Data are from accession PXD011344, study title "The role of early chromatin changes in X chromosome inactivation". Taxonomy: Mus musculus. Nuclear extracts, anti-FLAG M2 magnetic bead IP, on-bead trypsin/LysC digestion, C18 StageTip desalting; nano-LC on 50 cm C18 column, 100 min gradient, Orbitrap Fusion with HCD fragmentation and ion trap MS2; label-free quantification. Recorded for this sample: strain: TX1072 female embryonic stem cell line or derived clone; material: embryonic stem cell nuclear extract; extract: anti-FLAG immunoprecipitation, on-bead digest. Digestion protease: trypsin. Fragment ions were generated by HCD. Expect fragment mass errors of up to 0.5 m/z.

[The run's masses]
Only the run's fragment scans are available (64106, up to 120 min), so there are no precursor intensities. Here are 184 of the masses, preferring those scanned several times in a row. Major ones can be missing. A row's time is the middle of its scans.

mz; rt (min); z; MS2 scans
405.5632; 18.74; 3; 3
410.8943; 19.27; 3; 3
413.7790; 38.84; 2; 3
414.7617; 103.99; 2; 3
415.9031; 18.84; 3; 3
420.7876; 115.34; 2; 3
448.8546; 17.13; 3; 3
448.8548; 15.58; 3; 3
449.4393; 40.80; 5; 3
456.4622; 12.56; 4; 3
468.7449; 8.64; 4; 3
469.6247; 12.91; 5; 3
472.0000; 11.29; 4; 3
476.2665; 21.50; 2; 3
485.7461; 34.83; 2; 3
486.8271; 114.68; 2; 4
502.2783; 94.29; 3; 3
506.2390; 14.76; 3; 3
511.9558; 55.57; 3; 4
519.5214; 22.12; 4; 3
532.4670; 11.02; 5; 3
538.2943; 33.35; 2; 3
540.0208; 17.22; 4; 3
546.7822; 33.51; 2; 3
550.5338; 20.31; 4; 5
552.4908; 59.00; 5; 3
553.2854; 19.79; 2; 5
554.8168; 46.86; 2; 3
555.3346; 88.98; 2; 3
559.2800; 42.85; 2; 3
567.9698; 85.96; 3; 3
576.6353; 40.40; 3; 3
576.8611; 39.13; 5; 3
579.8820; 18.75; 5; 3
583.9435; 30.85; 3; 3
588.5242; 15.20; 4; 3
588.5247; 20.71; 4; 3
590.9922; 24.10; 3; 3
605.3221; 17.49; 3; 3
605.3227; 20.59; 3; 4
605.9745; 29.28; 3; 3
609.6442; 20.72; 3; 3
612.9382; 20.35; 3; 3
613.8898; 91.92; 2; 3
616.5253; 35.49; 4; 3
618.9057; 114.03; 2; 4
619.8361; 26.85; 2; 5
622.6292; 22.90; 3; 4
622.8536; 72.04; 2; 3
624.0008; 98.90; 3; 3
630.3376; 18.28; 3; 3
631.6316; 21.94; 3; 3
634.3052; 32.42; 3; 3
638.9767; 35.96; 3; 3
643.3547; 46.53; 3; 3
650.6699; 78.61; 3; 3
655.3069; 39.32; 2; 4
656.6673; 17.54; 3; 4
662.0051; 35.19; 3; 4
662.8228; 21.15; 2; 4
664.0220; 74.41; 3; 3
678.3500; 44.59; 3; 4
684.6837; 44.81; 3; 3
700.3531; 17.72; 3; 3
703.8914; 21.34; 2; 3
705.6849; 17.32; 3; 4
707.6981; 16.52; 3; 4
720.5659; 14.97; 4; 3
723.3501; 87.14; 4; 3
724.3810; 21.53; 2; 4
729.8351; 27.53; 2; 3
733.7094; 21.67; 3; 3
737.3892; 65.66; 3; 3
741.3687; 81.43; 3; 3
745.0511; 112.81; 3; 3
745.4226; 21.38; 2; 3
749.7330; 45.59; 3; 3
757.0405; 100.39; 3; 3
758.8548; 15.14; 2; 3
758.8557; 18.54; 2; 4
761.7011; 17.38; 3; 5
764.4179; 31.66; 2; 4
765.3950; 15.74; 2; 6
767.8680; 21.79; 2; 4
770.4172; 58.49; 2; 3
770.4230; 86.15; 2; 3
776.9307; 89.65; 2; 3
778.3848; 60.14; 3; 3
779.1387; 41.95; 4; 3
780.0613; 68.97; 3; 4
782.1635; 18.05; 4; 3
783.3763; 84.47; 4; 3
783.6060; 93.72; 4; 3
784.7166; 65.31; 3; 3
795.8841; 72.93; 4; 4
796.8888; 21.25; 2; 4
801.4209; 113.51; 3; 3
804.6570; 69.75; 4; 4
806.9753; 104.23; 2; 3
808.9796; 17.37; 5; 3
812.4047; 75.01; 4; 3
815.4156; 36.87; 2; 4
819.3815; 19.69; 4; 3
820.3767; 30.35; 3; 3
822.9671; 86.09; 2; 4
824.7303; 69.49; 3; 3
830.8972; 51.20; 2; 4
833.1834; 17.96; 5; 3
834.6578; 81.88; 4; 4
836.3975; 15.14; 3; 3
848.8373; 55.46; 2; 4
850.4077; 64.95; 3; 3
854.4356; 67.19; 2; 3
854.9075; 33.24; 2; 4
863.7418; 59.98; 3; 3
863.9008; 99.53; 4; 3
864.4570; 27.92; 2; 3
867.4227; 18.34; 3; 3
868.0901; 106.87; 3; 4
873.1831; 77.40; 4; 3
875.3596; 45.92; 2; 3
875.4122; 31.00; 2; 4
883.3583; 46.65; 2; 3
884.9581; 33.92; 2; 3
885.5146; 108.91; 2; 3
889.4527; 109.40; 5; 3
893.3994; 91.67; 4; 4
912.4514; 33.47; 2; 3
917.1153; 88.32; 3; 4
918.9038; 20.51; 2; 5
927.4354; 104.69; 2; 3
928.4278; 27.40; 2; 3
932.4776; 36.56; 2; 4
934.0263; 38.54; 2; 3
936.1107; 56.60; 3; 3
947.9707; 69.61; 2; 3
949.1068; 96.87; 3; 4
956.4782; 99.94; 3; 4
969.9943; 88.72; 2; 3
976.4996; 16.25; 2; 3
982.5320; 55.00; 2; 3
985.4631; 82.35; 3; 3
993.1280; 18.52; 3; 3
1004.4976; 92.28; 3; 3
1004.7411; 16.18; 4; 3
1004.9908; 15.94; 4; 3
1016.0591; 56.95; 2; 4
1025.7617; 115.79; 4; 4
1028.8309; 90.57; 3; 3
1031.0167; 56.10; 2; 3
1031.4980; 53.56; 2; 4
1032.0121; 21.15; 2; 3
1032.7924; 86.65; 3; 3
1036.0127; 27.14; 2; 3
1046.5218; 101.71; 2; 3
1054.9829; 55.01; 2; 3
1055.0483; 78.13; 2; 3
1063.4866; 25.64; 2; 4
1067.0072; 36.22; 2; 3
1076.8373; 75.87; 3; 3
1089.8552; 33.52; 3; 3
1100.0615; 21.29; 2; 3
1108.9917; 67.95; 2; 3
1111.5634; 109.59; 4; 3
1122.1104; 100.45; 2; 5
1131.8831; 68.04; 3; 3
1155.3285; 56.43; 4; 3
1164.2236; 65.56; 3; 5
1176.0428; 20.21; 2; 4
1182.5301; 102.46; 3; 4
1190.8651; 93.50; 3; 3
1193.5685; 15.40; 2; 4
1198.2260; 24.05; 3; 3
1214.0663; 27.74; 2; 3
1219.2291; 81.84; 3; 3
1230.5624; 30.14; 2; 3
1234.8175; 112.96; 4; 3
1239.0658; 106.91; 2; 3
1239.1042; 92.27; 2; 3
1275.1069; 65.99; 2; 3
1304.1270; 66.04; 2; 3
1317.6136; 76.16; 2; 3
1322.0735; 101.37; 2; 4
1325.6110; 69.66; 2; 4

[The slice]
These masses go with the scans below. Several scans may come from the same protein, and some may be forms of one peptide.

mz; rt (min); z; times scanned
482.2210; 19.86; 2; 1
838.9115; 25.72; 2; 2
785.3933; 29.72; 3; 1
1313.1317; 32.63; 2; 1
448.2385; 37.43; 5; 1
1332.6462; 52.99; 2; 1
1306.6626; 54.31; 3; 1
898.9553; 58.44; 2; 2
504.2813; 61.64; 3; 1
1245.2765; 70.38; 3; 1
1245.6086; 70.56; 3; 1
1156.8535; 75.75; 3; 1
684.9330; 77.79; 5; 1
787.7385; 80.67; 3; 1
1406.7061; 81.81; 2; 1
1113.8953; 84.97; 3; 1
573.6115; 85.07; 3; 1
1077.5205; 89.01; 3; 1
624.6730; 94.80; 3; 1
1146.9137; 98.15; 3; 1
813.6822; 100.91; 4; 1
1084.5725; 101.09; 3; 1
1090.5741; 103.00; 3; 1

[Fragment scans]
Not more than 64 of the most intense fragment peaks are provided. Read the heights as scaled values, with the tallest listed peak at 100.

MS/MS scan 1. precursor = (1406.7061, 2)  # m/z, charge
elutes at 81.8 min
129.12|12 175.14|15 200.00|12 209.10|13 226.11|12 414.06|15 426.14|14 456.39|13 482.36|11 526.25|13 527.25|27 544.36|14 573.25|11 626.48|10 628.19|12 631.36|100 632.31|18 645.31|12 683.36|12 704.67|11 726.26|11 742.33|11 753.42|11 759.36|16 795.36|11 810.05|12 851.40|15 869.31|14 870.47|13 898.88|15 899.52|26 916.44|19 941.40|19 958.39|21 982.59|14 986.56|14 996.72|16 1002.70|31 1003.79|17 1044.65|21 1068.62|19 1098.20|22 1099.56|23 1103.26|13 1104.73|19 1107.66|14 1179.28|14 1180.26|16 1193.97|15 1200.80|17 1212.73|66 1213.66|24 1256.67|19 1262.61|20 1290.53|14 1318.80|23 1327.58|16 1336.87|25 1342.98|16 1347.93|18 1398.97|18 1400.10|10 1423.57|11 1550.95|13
Peptide: NIADLMTQAGVEELDPENKIPTAQKS
Est. probability: 90%
Lower-ranked matches: none close
Marked peaks: 200.00 (a2), 414.06 (b4), 527.25 (b5), 631.36 (y6), 632.31 (y6 iso1), 742.33 (b7-NH3), 759.36 (b7), 869.31 (b8-H2O), 899.52 (y16++), 941.40 (b9-NH3), 958.39 (b9), 986.56 (y9), 1212.73 (y11), 1213.66 (y11 iso1), 1327.58 (y12)

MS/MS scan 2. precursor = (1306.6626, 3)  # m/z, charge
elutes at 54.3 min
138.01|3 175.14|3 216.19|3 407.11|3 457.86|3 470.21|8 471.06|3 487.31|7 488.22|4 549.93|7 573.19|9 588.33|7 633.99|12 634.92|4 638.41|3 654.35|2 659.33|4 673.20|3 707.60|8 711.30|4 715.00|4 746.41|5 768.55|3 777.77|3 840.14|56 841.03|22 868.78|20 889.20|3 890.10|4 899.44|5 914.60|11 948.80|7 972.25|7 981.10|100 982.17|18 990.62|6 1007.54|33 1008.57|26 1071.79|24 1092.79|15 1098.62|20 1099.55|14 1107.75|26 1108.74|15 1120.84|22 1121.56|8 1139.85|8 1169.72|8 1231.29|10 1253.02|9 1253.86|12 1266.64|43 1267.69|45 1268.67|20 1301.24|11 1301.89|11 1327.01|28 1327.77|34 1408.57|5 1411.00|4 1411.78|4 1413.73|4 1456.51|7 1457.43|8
Peptide: VESKEPSLHPPPSPGTPSATSVGPPAFPAPSPASATPSQR
Est. probability: 90%
Lower-ranked matches: none close
Marked peaks: 175.14 (y1), 457.86 (y9++), 470.21 (y4-NH3), 487.31 (y4), 549.93 (y11++), 573.19 (b5), 588.33 (y5), 633.99 (y13++), 659.33 (y6), 707.60 (y14++), 746.41 (y7), 840.14 (y17++), 868.78 (y18++), 914.60 (y9), 948.80 (b19++), 1007.54 (b9), 1008.57 (b9 iso1), 1098.62 (y11), 1099.55 (y11 iso1), 1120.84 (b23++), 1139.85 (y24++), 1169.72 (y12), 1253.02 (b26++), 1266.64 (y13), 1301.89 (y28-H2O++), 1327.01 (b27++), 1411.00 (b29++), 1413.73 (y14), 1456.51 (y31++)

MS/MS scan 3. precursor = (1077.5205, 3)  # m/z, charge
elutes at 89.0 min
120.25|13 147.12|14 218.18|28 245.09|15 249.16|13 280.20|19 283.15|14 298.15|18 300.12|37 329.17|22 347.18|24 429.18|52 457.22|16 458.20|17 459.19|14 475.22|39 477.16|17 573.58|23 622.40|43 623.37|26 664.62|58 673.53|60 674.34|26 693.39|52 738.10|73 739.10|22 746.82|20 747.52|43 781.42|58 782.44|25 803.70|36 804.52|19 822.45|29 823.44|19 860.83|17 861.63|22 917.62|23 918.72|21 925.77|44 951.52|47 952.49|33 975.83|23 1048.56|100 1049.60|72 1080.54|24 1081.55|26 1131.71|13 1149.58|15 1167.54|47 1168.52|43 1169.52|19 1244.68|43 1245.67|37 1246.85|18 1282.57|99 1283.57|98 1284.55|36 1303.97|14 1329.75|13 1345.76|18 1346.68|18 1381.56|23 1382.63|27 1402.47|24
Peptide: NGQEPVRPGLPVTFIDEVDSEEEAFQEAK
Est. probability: 99%
Lower-ranked matches: none close
Marked peaks: 120.25 (Imm-F), 147.12 (y1), 218.18 (y2), 283.15 (b3-NH3), 300.12 (b3), 329.17 (y3-H2O), 347.18 (y3), 429.18 (b4), 457.22 (y4-H2O), 458.20 (y4-NH3), 475.22 (y4), 573.58 (b11++), 622.40 (y5), 673.53 (b13++), 693.39 (y6), 738.10 (b14-H2O++), 781.42 (b7), 782.44 (b7 iso1), 803.70 (b15++), 822.45 (y7), 823.44 (y7 iso1), 860.83 (b16++ or y15-H2O++), 925.77 (b17++), 951.52 (y8), 952.49 (y8 iso1), 1048.56 (b10), 1049.60 (b10 iso1), 1080.54 (y9), 1131.71 (b21-H2O++), 1149.58 (y10-H2O), 1167.54 (y10), 1168.52 (y10 iso1), 1244.68 (b12), 1245.67 (b12 iso1), 1282.57 (y11), 1283.57 (y11 iso1), 1303.97 (y23++), 1345.76 (b13), 1346.68 (b13 iso1), 1381.56 (y12)

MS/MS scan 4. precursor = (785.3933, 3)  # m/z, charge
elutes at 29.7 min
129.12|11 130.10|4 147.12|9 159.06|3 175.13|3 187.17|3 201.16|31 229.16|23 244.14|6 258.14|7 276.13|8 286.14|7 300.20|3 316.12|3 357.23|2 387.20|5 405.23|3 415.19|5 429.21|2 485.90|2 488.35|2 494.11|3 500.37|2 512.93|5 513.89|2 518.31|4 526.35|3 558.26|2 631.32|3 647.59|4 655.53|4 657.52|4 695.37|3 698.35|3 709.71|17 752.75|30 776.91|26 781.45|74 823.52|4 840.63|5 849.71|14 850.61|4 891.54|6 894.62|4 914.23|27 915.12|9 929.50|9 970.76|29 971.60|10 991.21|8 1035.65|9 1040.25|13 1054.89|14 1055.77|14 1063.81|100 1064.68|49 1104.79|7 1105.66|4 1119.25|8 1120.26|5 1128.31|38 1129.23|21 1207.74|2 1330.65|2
Peptide: VEGELEEMERKHQQLLEEK
Est. probability: 99%
Lower-ranked matches: none close
Marked peaks: 129.12 (y1-H2O), 147.12 (y1), 201.16 (a2), 229.16 (b2), 276.13 (y2), 286.14 (b3), 405.23 (y3), 415.19 (b4), 512.93 (y8++), 518.31 (y4), 631.32 (y5), 709.71 (y17+++), 752.75 (y18+++), 849.71 (y13++), 914.23 (y14++), 970.76 (y15++), 1040.25 (b17++), 1054.89 (y17-H2O++ or y17-NH3++), 1063.81 (y17++), 1104.79 (b18++), 1119.25 (y18-H2O++), 1128.31 (y18++), 1330.65 (b11)

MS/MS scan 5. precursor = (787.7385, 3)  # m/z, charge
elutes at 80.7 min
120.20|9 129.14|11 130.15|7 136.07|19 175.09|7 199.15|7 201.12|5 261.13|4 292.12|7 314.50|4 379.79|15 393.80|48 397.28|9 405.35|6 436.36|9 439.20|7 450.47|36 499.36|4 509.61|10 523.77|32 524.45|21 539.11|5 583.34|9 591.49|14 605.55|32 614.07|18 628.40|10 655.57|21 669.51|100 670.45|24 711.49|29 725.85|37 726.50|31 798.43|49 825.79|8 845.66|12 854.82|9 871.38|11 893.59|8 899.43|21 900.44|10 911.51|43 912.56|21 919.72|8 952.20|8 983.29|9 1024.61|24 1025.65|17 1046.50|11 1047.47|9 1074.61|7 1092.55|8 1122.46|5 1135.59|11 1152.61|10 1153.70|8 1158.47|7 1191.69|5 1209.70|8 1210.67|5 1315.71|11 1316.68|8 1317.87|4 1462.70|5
Peptide: DERTFHIFYQLLSGAGEHLK
Est. probability: 99%
Lower-ranked matches: none close
Marked peaks: 120.20 (Imm-F), 129.14 (y1-H2O), 136.07 (Imm-Y), 199.15 (y3++), 201.12 (b3++), 292.12 (y5++), 393.80 (b6++), 397.28 (y3), 450.47 (b7++), 523.77 (b8++), 583.34 (y5), 605.55 (b9++), 669.51 (b10++), 711.49 (y7), 725.85 (b11++), 798.43 (y8), 825.79 (b13++), 845.66 (b14-H2O++), 854.82 (b14++), 893.59 (y9-H2O), 899.43 (b7), 900.44 (b7 iso1), 911.51 (y9), 912.56 (y9 iso1), 983.29 (b17++), 1024.61 (y10), 1025.65 (y10 iso1), 1046.50 (b8), 1135.59 (y11-NH3), 1152.61 (y11), 1153.70 (y11 iso1), 1191.69 (b9-H2O), 1209.70 (b9), 1210.67 (b9 iso1), 1315.71 (y12), 1316.68 (y12 iso1), 1462.70 (y13)

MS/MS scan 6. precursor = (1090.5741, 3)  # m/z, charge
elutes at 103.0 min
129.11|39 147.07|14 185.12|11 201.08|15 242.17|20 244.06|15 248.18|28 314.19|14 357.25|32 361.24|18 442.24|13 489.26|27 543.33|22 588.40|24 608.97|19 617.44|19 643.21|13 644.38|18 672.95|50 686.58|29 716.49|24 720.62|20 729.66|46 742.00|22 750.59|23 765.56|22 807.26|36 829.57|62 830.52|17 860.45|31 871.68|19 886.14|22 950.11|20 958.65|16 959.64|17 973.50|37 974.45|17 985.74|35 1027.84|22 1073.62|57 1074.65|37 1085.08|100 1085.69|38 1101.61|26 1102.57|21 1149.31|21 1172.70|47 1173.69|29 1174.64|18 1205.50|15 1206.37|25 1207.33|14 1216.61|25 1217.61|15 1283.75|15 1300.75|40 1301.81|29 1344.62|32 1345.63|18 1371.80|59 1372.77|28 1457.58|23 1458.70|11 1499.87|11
Peptide: KLDGETTDLQDQIAELQAQVDELKVQLTK
Est. probability: 99%
Lower-ranked matches: none close
Marked peaks: 129.11 (y1-H2O), 147.07 (y1), 242.17 (b2), 248.18 (y2), 357.25 (b3), 361.24 (y3), 489.26 (y4), 543.33 (b5), 588.40 (y5), 608.97 (b11++), 644.38 (b6), 672.95 (b12++), 686.58 (y12++), 716.49 (y6), 729.66 (b13++), 750.59 (y13++), 807.26 (y14++), 829.57 (y7), 830.52 (y7 iso1), 860.45 (b8), 871.68 (y15++), 886.14 (b16++), 950.11 (b17++), 958.65 (y8), 973.50 (b9), 974.45 (b9 iso1), 985.74 (b18++), 1027.84 (y18++), 1073.62 (y9), 1074.65 (y9 iso1), 1085.08 (y19++), 1101.61 (b10), 1102.57 (b10 iso1), 1149.31 (y20++), 1172.70 (y10), 1173.69 (y10 iso1), 1205.50 (y21++), 1216.61 (b11), 1217.61 (b11 iso1), 1283.75 (y11-NH3), 1300.75 (y11), 1301.81 (y11 iso1), 1344.62 (b12), 1345.63 (b12 iso1), 1371.80 (y12), 1372.77 (y12 iso1), 1457.58 (y26++ or b13), 1499.87 (y13)

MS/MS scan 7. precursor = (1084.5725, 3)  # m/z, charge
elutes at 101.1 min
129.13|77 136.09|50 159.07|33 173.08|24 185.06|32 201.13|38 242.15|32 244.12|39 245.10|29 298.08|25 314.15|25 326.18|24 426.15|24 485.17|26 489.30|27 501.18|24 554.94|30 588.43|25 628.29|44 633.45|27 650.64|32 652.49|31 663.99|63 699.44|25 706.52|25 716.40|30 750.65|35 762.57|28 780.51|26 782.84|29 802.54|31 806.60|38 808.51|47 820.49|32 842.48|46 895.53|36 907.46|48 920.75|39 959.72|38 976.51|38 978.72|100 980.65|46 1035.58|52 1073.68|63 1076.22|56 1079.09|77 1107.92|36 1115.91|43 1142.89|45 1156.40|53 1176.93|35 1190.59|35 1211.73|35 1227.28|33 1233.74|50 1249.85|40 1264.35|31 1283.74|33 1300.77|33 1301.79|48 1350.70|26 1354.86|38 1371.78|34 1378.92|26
Peptide: KLD(-h2o)GETTDLQDQIAELQAQVDELKVQLTK
Est. probability: 20%
Lower-ranked matches: KLDGETTD(-h2o)LQDQIAELQAQVDELKVQLTK (prob. 20%); KLDGE(-h2o)TTDLQDQIAELQAQVDELKVQLTK (prob. 15%); KLDGET(-h2o)TDLQDQIAELQAQVDELKVQLTK (prob. 10%)
Localization is not certain.
Marked peaks, taking the likeliest candidate: 129.13 (y1-H2O), 242.15 (b2), 314.15 (b6++), 489.30 (y4), 588.43 (y5), 663.99 (b12++), 699.44 (y6-NH3 or a7), 716.40 (y6), 750.65 (y13++), 820.49 (b15++), 842.48 (b8), 907.46 (y16++), 976.51 (b18++), 1073.68 (y9), 1300.77 (y11), 1371.78 (y12)

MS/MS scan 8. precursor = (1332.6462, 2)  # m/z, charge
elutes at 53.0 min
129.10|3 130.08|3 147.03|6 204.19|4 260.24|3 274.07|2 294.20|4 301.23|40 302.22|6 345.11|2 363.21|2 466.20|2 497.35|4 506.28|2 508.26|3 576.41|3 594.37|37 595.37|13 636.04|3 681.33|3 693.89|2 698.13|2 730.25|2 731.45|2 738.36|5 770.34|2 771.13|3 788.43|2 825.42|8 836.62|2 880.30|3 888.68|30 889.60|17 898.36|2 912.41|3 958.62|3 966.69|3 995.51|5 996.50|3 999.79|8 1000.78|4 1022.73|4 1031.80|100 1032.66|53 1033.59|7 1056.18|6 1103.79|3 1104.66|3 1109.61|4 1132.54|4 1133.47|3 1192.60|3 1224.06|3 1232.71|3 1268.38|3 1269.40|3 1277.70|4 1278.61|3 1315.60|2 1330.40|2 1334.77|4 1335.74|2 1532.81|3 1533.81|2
Peptide: SLSNGPMTQESPTGPANGLSGSPPVPGK
Est. probability: 99%
Lower-ranked matches: none close
Marked peaks: 129.10 (y1-H2O), 147.03 (y1), 204.19 (y2), 260.24 (a3), 301.23 (y3), 497.35 (y5), 576.41 (y6-H2O), 594.37 (y6), 595.37 (y6 iso1), 681.33 (y7), 738.36 (y8), 770.34 (b8-H2O), 788.43 (b8), 825.42 (y9), 898.36 (b9-H2O), 995.51 (y11), 996.50 (y11 iso1), 1104.66 (a11), 1109.61 (y12), 1132.54 (b11), 1133.47 (b11 iso1), 1232.71 (y26++), 1277.70 (y14), 1278.61 (y14 iso1), 1334.77 (y15), 1335.74 (y15 iso1), 1532.81 (y17), 1533.81 (y17 iso1)

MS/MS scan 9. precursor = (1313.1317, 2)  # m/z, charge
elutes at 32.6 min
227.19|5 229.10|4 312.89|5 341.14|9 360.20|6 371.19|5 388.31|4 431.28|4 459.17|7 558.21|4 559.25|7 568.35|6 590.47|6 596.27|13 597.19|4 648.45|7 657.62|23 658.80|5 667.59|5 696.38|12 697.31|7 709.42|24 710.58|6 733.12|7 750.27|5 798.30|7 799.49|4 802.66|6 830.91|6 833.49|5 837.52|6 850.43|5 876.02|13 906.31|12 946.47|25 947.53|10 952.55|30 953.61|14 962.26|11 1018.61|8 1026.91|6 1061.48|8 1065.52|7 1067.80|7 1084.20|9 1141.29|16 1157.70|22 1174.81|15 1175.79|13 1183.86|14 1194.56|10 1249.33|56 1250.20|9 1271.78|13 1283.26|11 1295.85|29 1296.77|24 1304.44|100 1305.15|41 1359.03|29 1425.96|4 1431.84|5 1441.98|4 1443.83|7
Peptide: KMQAHIQDLEEQLDEEEGARQK
Est. probability: 99%
Lower-ranked matches: none close
Marked peaks: 360.20 (a3), 371.19 (b3-NH3), 388.31 (b3), 459.17 (b4), 559.25 (y5), 568.35 (a5), 596.27 (b5), 597.19 (b5 iso1), 709.42 (b6), 710.58 (b6 iso1), 946.47 (y8), 947.53 (y8 iso1), 952.55 (b8), 953.61 (b8 iso1), 1061.48 (y9), 1065.52 (b9), 1084.20 (y18++), 1157.70 (y10-NH3), 1174.81 (y10 or y20-H2O++), 1183.86 (y20++), 1194.56 (b10), 1249.33 (y21++), 1304.44 (prec-H2O++), 1431.84 (y12)

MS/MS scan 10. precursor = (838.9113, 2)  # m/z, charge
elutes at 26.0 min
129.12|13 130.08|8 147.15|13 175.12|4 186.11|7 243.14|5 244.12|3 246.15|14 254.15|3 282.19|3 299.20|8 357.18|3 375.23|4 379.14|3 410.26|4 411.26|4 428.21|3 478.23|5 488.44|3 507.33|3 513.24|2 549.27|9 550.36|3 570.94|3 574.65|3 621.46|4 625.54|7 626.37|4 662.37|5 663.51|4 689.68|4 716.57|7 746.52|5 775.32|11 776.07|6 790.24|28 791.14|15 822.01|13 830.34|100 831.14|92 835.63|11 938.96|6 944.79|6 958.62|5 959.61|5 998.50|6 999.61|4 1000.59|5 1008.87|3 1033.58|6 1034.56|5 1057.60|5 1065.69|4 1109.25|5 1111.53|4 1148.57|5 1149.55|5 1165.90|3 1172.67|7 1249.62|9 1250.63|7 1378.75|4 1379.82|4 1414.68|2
Peptide: QGLETDNKELACEVK
Est. probability: 99%
Lower-ranked matches: none close
Marked peaks: 129.12 (y1-H2O), 147.15 (y1), 186.11 (b2), 246.15 (y2), 282.19 (b3-NH3), 299.20 (b3), 357.18 (y3-H2O), 375.23 (y3), 410.26 (b4-H2O), 428.21 (b4), 478.23 (y4), 549.27 (y5), 550.36 (y5 iso1), 662.37 (y6), 746.52 (y13++), 775.32 (y14++), 830.34 (prec-H2O++), 998.50 (b9-NH3), 999.61 (b9-NH3 iso1), 1033.58 (y9), 1034.56 (y9 iso1), 1111.53 (b10-NH3), 1148.57 (y10), 1149.55 (y10 iso1), 1249.62 (y11), 1250.63 (y11 iso1), 1378.75 (y12), 1379.82 (y12 iso1), 1414.68 (b13-NH3)

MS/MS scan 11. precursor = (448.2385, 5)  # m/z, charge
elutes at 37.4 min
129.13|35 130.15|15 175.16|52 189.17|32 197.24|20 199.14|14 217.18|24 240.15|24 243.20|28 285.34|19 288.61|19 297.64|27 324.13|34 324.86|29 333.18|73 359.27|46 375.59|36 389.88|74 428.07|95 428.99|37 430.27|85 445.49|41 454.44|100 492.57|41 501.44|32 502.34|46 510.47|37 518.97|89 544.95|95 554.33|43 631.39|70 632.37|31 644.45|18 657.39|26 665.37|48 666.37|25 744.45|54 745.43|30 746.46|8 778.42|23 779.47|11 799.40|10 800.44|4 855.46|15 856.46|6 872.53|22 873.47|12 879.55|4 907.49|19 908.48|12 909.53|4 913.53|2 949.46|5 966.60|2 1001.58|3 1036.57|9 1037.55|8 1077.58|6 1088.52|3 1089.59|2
Peptide: QRHATALEELSEQLEQAKR
Est. probability: 99%
Lower-ranked matches: none close
Marked peaks: 175.16 (y1), 285.34 (b2 or y2-H2O), 297.64 (b5++), 333.18 (b6++), 389.88 (b7++), 454.44 (b8++), 501.44 (y8++), 502.34 (y4), 518.97 (b9++), 544.95 (y9++), 631.39 (y5), 632.37 (y5 iso1), 665.37 (b6), 666.37 (b6 iso1), 744.45 (y6), 745.43 (y6 iso1), 778.42 (b7), 779.47 (b7 iso1), 855.46 (y7-NH3), 856.46 (y7-NH3 iso1), 872.53 (y7), 873.47 (y7 iso1), 879.55 (a8), 907.49 (b8), 1001.58 (y8), 1036.57 (b9), 1088.52 (y9), 1089.59 (y9 iso1)

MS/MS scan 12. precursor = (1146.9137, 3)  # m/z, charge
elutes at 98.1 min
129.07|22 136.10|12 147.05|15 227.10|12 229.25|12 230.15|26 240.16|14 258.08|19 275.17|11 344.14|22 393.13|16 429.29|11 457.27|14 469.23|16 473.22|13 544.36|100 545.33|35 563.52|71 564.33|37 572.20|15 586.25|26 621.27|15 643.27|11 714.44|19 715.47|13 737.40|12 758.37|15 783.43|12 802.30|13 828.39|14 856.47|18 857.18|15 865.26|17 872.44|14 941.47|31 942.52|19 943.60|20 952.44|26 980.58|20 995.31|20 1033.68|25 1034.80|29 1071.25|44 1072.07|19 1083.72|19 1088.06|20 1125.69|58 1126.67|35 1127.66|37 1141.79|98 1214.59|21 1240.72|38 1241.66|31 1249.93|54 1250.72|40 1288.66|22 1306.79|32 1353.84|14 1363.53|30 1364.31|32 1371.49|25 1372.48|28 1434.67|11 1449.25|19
Peptide: IDDLEKNIADLMTQAGVEELDPENKIPTAQK
Est. probability: 99%
Lower-ranked matches: none close
Marked peaks: 147.05 (y1), 229.25 (b2), 275.17 (y2), 344.14 (b3), 429.29 (y4-H2O or a4), 457.27 (b4), 544.36 (y5), 545.33 (y5 iso1), 563.52 (y10++), 586.25 (b5), 714.44 (b6), 828.39 (b7), 865.26 (b16++), 941.47 (b8), 942.52 (b8 iso1), 1034.80 (y19++ or b19-H2O++), 1071.25 (y29+++), 1125.69 (y10), 1126.67 (y10 iso1), 1127.66 (b10), 1214.59 (y22++), 1240.72 (y11 or b11), 1249.93 (y23++), 1353.84 (y12), 1363.53 (y25++)

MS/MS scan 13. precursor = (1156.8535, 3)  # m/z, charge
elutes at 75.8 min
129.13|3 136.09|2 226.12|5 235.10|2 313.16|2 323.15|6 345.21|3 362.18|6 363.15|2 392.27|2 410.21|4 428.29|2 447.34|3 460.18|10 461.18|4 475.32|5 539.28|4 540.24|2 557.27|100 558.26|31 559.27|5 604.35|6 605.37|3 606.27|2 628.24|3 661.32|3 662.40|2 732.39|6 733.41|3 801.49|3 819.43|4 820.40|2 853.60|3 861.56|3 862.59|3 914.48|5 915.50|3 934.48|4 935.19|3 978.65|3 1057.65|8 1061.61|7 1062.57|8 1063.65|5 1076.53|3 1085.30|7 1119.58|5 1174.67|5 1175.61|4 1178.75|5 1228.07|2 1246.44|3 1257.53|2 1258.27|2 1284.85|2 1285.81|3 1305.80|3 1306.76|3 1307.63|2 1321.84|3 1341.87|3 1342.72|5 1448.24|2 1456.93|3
Peptide: (pyro)-QLHIEGASLELSDDDTESKTSDVNDTQPPQSE
Est. probability: 90%
Lower-ranked matches: none close
Marked peaks: 235.10 (y2), 362.18 (b3), 410.21 (b8++), 447.34 (a4), 460.18 (y4), 461.18 (y4 iso1), 475.32 (b4), 539.28 (y5-H2O), 557.27 (y5), 558.26 (y5 iso1), 604.35 (b5), 661.32 (b6), 732.39 (b7), 733.41 (b7 iso1), 801.49 (b8-H2O), 819.43 (b8), 820.40 (b8 iso1), 914.48 (b9-H2O), 1061.61 (b10), 1174.67 (b11), 1175.61 (b11 iso1)

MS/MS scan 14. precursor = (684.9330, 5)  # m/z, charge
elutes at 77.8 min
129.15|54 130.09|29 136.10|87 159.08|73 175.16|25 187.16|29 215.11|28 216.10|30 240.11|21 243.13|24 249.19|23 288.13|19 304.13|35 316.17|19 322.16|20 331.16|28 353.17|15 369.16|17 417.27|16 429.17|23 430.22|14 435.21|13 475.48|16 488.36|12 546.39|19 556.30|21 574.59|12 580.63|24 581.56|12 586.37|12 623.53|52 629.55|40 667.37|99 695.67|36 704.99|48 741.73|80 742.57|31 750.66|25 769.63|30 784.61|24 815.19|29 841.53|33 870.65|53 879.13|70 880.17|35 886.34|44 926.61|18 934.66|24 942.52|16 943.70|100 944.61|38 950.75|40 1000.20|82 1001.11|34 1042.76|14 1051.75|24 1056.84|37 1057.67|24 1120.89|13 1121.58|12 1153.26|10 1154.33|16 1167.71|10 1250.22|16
Peptide: GTYLEATWEEQLLEQQEHLEKEMEEAKK picked at isotope +1
Est. probability: 95%
Lower-ranked matches: none close
Marked peaks: 129.15 (y1-H2O), 136.10 (Imm-Y), 304.13 (b3-H2O), 322.16 (b3), 417.27 (b4-H2O), 435.21 (b4), 475.48 (y4), 546.39 (b5-H2O), 586.37 (y5-H2O or y14+++), 629.55 (y15+++), 667.37 (y16+++), 704.99 (y17+++), 815.19 (y13++), 879.13 (y14++), 934.66 (y15-H2O++), 943.70 (y15++), 1000.20 (y16++), 1056.84 (y17++), 1120.89 (y18++), 1121.58 (y9)

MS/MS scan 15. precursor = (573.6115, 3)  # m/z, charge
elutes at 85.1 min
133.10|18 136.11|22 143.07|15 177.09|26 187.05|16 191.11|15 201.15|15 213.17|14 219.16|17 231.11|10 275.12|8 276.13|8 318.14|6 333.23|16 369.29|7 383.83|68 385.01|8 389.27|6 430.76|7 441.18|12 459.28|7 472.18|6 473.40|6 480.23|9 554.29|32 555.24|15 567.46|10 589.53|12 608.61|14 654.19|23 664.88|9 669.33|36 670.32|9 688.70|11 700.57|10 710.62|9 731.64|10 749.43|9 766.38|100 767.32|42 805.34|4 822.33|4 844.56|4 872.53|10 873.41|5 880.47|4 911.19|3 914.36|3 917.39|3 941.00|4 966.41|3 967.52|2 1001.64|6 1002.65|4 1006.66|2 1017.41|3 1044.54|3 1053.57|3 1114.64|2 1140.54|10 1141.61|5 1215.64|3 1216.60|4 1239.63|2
Peptide: GFQFVSSSLPDICYR
Est. probability: 99%
Lower-ranked matches: none close
Marked peaks: 136.11 (Imm-Y), 177.09 (a2), 187.05 (b2-H2O), 333.23 (b3), 383.83 (y6++), 441.18 (y3), 480.23 (b4), 554.29 (y4), 555.24 (y4 iso1), 669.33 (y5), 670.32 (y5 iso1), 766.38 (y6), 767.32 (y6 iso1), 966.41 (y8), 967.52 (y8 iso1), 1053.57 (y9), 1140.54 (y10), 1141.61 (y10 iso1), 1239.63 (y11)

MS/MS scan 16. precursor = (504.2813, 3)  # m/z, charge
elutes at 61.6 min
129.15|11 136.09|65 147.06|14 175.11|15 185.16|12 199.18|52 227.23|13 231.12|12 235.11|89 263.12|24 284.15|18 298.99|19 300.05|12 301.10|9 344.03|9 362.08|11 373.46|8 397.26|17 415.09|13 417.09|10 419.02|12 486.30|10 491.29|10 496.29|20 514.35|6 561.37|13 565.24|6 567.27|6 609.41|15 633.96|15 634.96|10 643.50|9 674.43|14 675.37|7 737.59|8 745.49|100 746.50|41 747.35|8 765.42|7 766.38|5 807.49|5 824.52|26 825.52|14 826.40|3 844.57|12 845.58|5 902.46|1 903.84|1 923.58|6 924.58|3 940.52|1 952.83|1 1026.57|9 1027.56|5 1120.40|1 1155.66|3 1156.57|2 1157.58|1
Peptide: LIEECVSQIVLHK
Est. probability: 99%
Lower-ranked matches: none close
Marked peaks: 129.15 (y1-H2O), 147.06 (y1), 199.18 (a2), 227.23 (b2), 284.15 (y2), 344.03 (b6++), 397.26 (y3), 496.29 (y4), 609.41 (y5), 633.96 (y11-H2O++), 737.59 (y6), 807.49 (y7-NH3), 824.52 (y7), 825.52 (y7 iso1), 902.46 (b8), 923.58 (y8), 924.58 (y8 iso1), 1026.57 (y9), 1027.56 (y9 iso1), 1155.66 (y10), 1156.57 (y10 iso1)

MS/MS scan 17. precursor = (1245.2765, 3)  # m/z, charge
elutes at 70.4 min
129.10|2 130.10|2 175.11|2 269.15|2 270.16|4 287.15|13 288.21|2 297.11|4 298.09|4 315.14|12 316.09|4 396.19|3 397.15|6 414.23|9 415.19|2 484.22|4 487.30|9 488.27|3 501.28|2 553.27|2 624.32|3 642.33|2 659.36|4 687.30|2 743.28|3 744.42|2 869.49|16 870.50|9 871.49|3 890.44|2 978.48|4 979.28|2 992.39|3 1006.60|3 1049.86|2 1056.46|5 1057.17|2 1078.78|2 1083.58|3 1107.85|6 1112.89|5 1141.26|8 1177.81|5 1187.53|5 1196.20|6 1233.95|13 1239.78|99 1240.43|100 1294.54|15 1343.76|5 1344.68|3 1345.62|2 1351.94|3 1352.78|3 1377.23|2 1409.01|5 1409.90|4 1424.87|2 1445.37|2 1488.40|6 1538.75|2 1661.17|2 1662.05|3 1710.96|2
Peptide: QWVSSATSANDSFEIRPSSKPDMETIPIGDLQAR
Est. probability: 90%
Lower-ranked matches: none close
Marked peaks: 175.11 (y1), 287.15 (a2), 297.11 (b2-H2O), 298.09 (b2-NH3), 315.14 (b2), 396.19 (b3-H2O), 397.15 (b3-NH3), 414.23 (b3), 415.19 (b3 iso1), 484.22 (b4-NH3), 487.30 (y4), 488.27 (y4 iso1), 501.28 (b4), 743.28 (b7-NH3), 869.49 (y8), 870.50 (y8 iso1), 978.48 (y18++), 1083.58 (y10), 1112.89 (y20++), 1196.20 (b22++), 1294.54 (y23++), 1343.76 (y12), 1344.68 (y12 iso1), 1351.94 (y24++)

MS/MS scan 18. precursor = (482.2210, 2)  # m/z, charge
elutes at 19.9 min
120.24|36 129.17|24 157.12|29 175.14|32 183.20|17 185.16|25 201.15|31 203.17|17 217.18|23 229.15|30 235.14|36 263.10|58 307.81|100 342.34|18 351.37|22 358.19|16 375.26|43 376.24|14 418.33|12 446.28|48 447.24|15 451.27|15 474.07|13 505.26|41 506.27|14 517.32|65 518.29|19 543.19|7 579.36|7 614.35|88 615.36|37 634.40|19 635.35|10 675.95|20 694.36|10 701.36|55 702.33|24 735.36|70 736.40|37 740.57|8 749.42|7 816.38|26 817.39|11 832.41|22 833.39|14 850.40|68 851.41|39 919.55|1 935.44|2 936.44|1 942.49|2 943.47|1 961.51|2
Peptide: FDSPAAPCR
Est. probability: 99%
Lower-ranked matches: none close
Marked peaks: 157.12 (y1-H2O), 175.14 (y1), 235.14 (a2), 263.10 (b2), 307.81 (y6++), 342.34 (y7-H2O++), 351.37 (y7++), 358.19 (y3-NH3), 375.26 (y3), 376.24 (y3 iso1), 446.28 (y4), 447.24 (b4), 517.32 (y5), 518.29 (b5), 614.35 (y6), 615.36 (y6 iso1), 701.36 (y7), 702.33 (y7 iso1), 816.38 (y8), 817.39 (y8 iso1)

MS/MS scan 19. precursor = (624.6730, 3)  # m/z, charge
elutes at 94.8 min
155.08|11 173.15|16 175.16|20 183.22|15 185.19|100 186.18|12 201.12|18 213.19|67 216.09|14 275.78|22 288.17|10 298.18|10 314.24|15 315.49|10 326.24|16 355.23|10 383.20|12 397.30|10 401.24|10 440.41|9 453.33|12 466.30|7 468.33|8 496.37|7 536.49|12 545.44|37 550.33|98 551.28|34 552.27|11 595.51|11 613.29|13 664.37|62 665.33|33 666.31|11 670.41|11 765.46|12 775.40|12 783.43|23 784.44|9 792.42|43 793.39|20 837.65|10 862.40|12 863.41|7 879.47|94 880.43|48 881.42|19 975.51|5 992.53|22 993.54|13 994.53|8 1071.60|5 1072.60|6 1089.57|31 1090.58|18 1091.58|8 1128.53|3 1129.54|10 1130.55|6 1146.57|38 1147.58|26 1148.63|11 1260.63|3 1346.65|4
Peptide: LVLAESLGPLSQNPFMR
Est. probability: 99%
Lower-ranked matches: none close
Marked peaks: 175.16 (y1), 185.19 (a2), 213.19 (b2), 275.78 (y4++), 288.17 (y2-H2O), 326.24 (b3), 397.30 (b4), 440.41 (y7++), 453.33 (y3), 536.49 (y9-H2O++), 545.44 (y9++), 550.33 (y4), 551.28 (y4 iso1), 613.29 (b6), 664.37 (y5), 665.33 (y5 iso1), 783.43 (b8), 784.44 (b8 iso1), 792.42 (y6), 793.39 (y6 iso1), 862.40 (y7-NH3), 863.41 (y7-NH3 iso1), 879.47 (y7), 880.43 (y7 iso1), 975.51 (y8-NH3), 992.53 (y8), 1071.60 (y9-H2O), 1072.60 (y9-NH3), 1089.57 (y9), 1090.58 (y9 iso1), 1128.53 (y10-H2O), 1129.54 (y10-NH3), 1130.55 (y10-NH3 iso1), 1146.57 (y10), 1147.58 (y10 iso1), 1346.65 (y12)

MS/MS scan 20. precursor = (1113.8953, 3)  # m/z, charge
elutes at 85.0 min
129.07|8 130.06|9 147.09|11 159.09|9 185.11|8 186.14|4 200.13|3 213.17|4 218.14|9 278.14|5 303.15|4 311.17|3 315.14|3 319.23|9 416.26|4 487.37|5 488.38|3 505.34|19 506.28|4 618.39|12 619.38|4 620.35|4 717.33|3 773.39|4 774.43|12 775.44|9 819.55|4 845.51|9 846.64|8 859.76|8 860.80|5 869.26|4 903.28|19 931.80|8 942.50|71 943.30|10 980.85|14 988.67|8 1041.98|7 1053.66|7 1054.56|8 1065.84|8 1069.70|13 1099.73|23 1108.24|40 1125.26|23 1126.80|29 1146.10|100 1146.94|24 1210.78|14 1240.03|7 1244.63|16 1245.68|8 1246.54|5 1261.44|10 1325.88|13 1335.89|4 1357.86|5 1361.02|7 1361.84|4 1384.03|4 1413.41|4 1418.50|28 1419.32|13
Peptide: TGLEDPERYLFVDRAVIYNPATQADWTAK
Est. probability: 90%
Lower-ranked matches: none close
Marked peaks: 129.07 (y1-H2O), 130.06 (y1-NH3), 147.09 (y1), 200.13 (y2-H2O), 218.14 (y2), 319.23 (y3), 505.34 (y4), 506.28 (y4 iso1), 620.35 (y5), 819.55 (y7), 903.28 (y16++), 942.50 (y24+++), 980.85 (y25+++), 1069.70 (b18++), 1108.24 (prec-H2O+++), 1126.80 (b19++), 1210.78 (b21++), 1261.44 (b22++), 1418.50 (b25++)

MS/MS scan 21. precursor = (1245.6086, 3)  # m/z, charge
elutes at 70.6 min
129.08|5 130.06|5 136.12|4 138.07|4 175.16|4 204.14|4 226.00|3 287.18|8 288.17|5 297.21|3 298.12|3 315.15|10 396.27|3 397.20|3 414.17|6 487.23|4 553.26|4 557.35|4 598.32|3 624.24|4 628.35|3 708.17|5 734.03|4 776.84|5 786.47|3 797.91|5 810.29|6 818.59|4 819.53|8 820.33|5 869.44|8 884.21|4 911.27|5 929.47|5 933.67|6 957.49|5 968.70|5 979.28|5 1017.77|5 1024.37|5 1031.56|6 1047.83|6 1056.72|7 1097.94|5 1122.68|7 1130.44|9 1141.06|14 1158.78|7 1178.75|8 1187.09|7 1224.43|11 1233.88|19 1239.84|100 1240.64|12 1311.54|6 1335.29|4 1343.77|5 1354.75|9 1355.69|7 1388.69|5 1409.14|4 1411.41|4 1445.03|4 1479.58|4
Peptide: QWVSSATSANDSFEIRPSSKPDMETIPIGDLQAR picked at isotope +1
Est. probability: 35%
Lower-ranked matches: none close
Marked peaks: 175.16 (y1), 287.18 (a2), 297.21 (b2-H2O), 298.12 (b2-NH3), 315.15 (b2), 396.27 (b3-H2O), 414.17 (b3), 487.23 (y4), 869.44 (y8), 929.47 (y17++), 1130.44 (b11-NH3), 1141.06 (y32+++), 1343.77 (y12)

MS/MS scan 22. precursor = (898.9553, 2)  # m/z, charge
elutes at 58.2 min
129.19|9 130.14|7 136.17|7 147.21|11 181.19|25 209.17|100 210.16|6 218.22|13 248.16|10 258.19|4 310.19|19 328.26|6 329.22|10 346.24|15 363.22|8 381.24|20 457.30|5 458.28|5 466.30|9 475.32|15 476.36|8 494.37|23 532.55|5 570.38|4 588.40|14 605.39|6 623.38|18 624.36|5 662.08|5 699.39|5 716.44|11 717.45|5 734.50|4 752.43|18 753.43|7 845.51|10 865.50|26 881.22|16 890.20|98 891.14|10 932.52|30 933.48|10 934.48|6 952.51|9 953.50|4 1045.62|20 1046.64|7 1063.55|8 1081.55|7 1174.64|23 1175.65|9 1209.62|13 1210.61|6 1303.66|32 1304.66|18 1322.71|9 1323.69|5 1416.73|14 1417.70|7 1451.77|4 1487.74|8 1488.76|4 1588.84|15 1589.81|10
Peptide: HATALEELSEQLEQAK
Est. probability: 99%
Lower-ranked matches: none close
Marked peaks: 129.19 (y1-H2O), 147.21 (y1), 181.19 (a2), 209.17 (b2), 218.22 (y2), 310.19 (b3), 328.26 (y3-H2O), 329.22 (y3-NH3), 346.24 (y3), 363.22 (b4-H2O), 381.24 (b4), 457.30 (y4-H2O), 458.28 (y4-NH3), 466.30 (a5), 475.32 (y4), 494.37 (b5), 570.38 (y5-H2O), 588.40 (y5), 605.39 (b6-H2O), 623.38 (b6), 624.36 (b6 iso1), 662.08 (b12++), 699.39 (y6-NH3), 716.44 (y6), 717.45 (y6 iso1), 734.50 (b7-H2O), 752.43 (b7), 753.43 (b7 iso1), 845.51 (y7), 865.50 (b8), 890.20 (prec-H2O++), 932.52 (y8), 933.48 (y8 iso1), 952.51 (b9), 953.50 (b9 iso1), 1045.62 (y9), 1046.64 (y9 iso1), 1063.55 (b10-H2O), 1081.55 (b10), 1174.64 (y10), 1175.65 (y10 iso1), 1209.62 (b11), 1210.61 (b11 iso1), 1303.66 (y11), 1322.71 (b12), 1323.69 (b12 iso1), 1416.73 (y12), 1417.70 (y12 iso1), 1451.77 (b13), 1487.74 (y13), 1488.76 (y13 iso1), 1588.84 (y14), 1589.81 (y14 iso1)

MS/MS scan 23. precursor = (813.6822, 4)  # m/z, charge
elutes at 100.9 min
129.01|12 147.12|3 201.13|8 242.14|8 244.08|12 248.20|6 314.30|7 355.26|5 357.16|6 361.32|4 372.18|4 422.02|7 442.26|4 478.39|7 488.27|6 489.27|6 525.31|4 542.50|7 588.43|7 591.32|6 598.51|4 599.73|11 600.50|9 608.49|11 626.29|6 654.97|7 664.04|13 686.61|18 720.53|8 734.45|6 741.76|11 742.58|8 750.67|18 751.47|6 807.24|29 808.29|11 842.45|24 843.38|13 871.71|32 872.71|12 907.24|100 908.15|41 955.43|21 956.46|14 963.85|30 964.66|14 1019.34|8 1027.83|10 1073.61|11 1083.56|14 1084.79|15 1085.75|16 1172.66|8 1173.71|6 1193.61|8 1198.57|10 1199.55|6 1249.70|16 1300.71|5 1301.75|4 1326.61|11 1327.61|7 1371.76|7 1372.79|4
Peptide: KLDGE(-h2o)TTDLQDQIAELQAQVDELKVQLTK
Est. probability: 40%
Lower-ranked matches: KLDGET(-h2o)TDLQDQIAELQAQVDELKVQLTK (prob. 20%); KLD(-h2o)GETTDLQDQIAELQAQVDELKVQLTK (prob. 10%); KLDGETTD(-h2o)LQDQIAELQAQVDELKVQLTK (prob. 10%)
Localization is not certain.
Marked peaks, taking the likeliest candidate: 129.01 (y1-H2O), 147.12 (y1), 242.14 (b2), 248.20 (y2), 357.16 (b3), 361.32 (y3), 478.39 (b9++), 489.27 (y4), 525.31 (b5), 542.50 (b10++), 588.43 (y5), 599.73 (b11++), 626.29 (b6), 664.04 (b12++), 686.61 (y12++), 720.53 (b13++), 750.67 (y13++), 807.24 (y14++), 842.45 (b8), 843.38 (b8 iso1), 871.71 (y15++), 907.24 (y16++), 955.43 (b9), 956.46 (b9 iso1), 963.85 (y17++), 1027.83 (y18++), 1073.61 (y9), 1083.56 (b10), 1172.66 (y10), 1173.71 (y10 iso1), 1198.57 (b11), 1199.55 (b11 iso1), 1300.71 (y11), 1301.75 (y11 iso1), 1326.61 (b12), 1327.61 (b12 iso1), 1371.76 (y12), 1372.79 (y12 iso1)

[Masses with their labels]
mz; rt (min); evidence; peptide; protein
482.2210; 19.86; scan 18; FDSPAAPCR; Tprn
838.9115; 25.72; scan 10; QGLETDNKELACEVK; Myh10
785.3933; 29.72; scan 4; VEGELEEMERKHQQLLEEK; Myh10
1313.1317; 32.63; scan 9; KMQAHIQDLEEQLDEEEGARQK; Myh10
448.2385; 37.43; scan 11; QRHATALEELSEQLEQAKR; Myh10
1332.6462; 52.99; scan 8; SLSNGPMTQESPTGPANGLSGSPPVPGK; Tprn
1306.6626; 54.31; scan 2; VESKEPSLHPPPSPGTPSATSVGPPAFPAPSPASATPSQR; Tprn
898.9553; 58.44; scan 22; HATALEELSEQLEQAK; Myh10
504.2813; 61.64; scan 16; LIEECVSQIVLHK; Diaph1
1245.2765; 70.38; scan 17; QWVSSATSANDSFEIRPSSKPDMETIPIGDLQAR; Tprn
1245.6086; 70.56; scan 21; QWVSSATSANDSFEIRPSSKPDMETIPIGDLQAR picked at isotope +1 (only a guess); Tprn, if the peptide is right
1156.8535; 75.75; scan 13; (pyro)-QLHIEGASLELSDDDTESKTSDVNDTQPPQSE; Myh10
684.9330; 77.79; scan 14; GTYLEATWEEQLLEQQEHLEKEMEEAKK picked at isotope +1; Dixdc1
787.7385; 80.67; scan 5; DERTFHIFYQLLSGAGEHLK; Myh10
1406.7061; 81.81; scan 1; NIADLMTQAGVEELDPENKIPTAQKS; Hsbp1
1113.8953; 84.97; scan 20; TGLEDPERYLFVDRAVIYNPATQADWTAK; Myh10
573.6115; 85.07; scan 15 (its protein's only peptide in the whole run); GFQFVSSSLPDICYR; Cnbp (rests on one peptide)
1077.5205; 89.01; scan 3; NGQEPVRPGLPVTFIDEVDSEEEAFQEAK; Tprn
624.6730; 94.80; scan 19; LVLAESLGPLSQNPFMR; Tprn
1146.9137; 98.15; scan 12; IDDLEKNIADLMTQAGVEELDPENKIPTAQK; Hsbp1
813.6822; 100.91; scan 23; KLDGE(-h2o)TTDLQDQIAELQAQVDELKVQLTK (only a guess); Myh10, if the peptide is right
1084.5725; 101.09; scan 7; KLD(-h2o)GETTDLQDQIAELQAQVDELKVQLTK (only a guess); Myh10, if the peptide is right
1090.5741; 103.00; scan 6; KLDGETTDLQDQIAELQAQVDELKVQLTK; Myh10

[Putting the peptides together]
- Scans 1 and 12: 2 peptides of Heat shock factor-binding protein 1 (Hsbp1, Q9CQZ1). These scans cover residues 45-76 of its 76 residues.
- Scans 2, 3, 8, 17, 18 and 19: 6 peptides of Taperin (Tprn, A2AI08). These scans cover residues 50-66, 141-149, 253-280, 285-358 and 482-510 of its 749 residues. Scan 21 may belong here too.
- Scans 4, 5, 6, 9, 10, 11, 13, 20 and 22: 9 peptides of Myosin-10 (Myh10, Q61879). These scans cover residues 5-33, 277-296, 871-889, 947-968, 1059-1087, 1199-1217, 1227-1241 and 1945-1976 of its 1976 residues. Scans 7 and 23 may belong here too.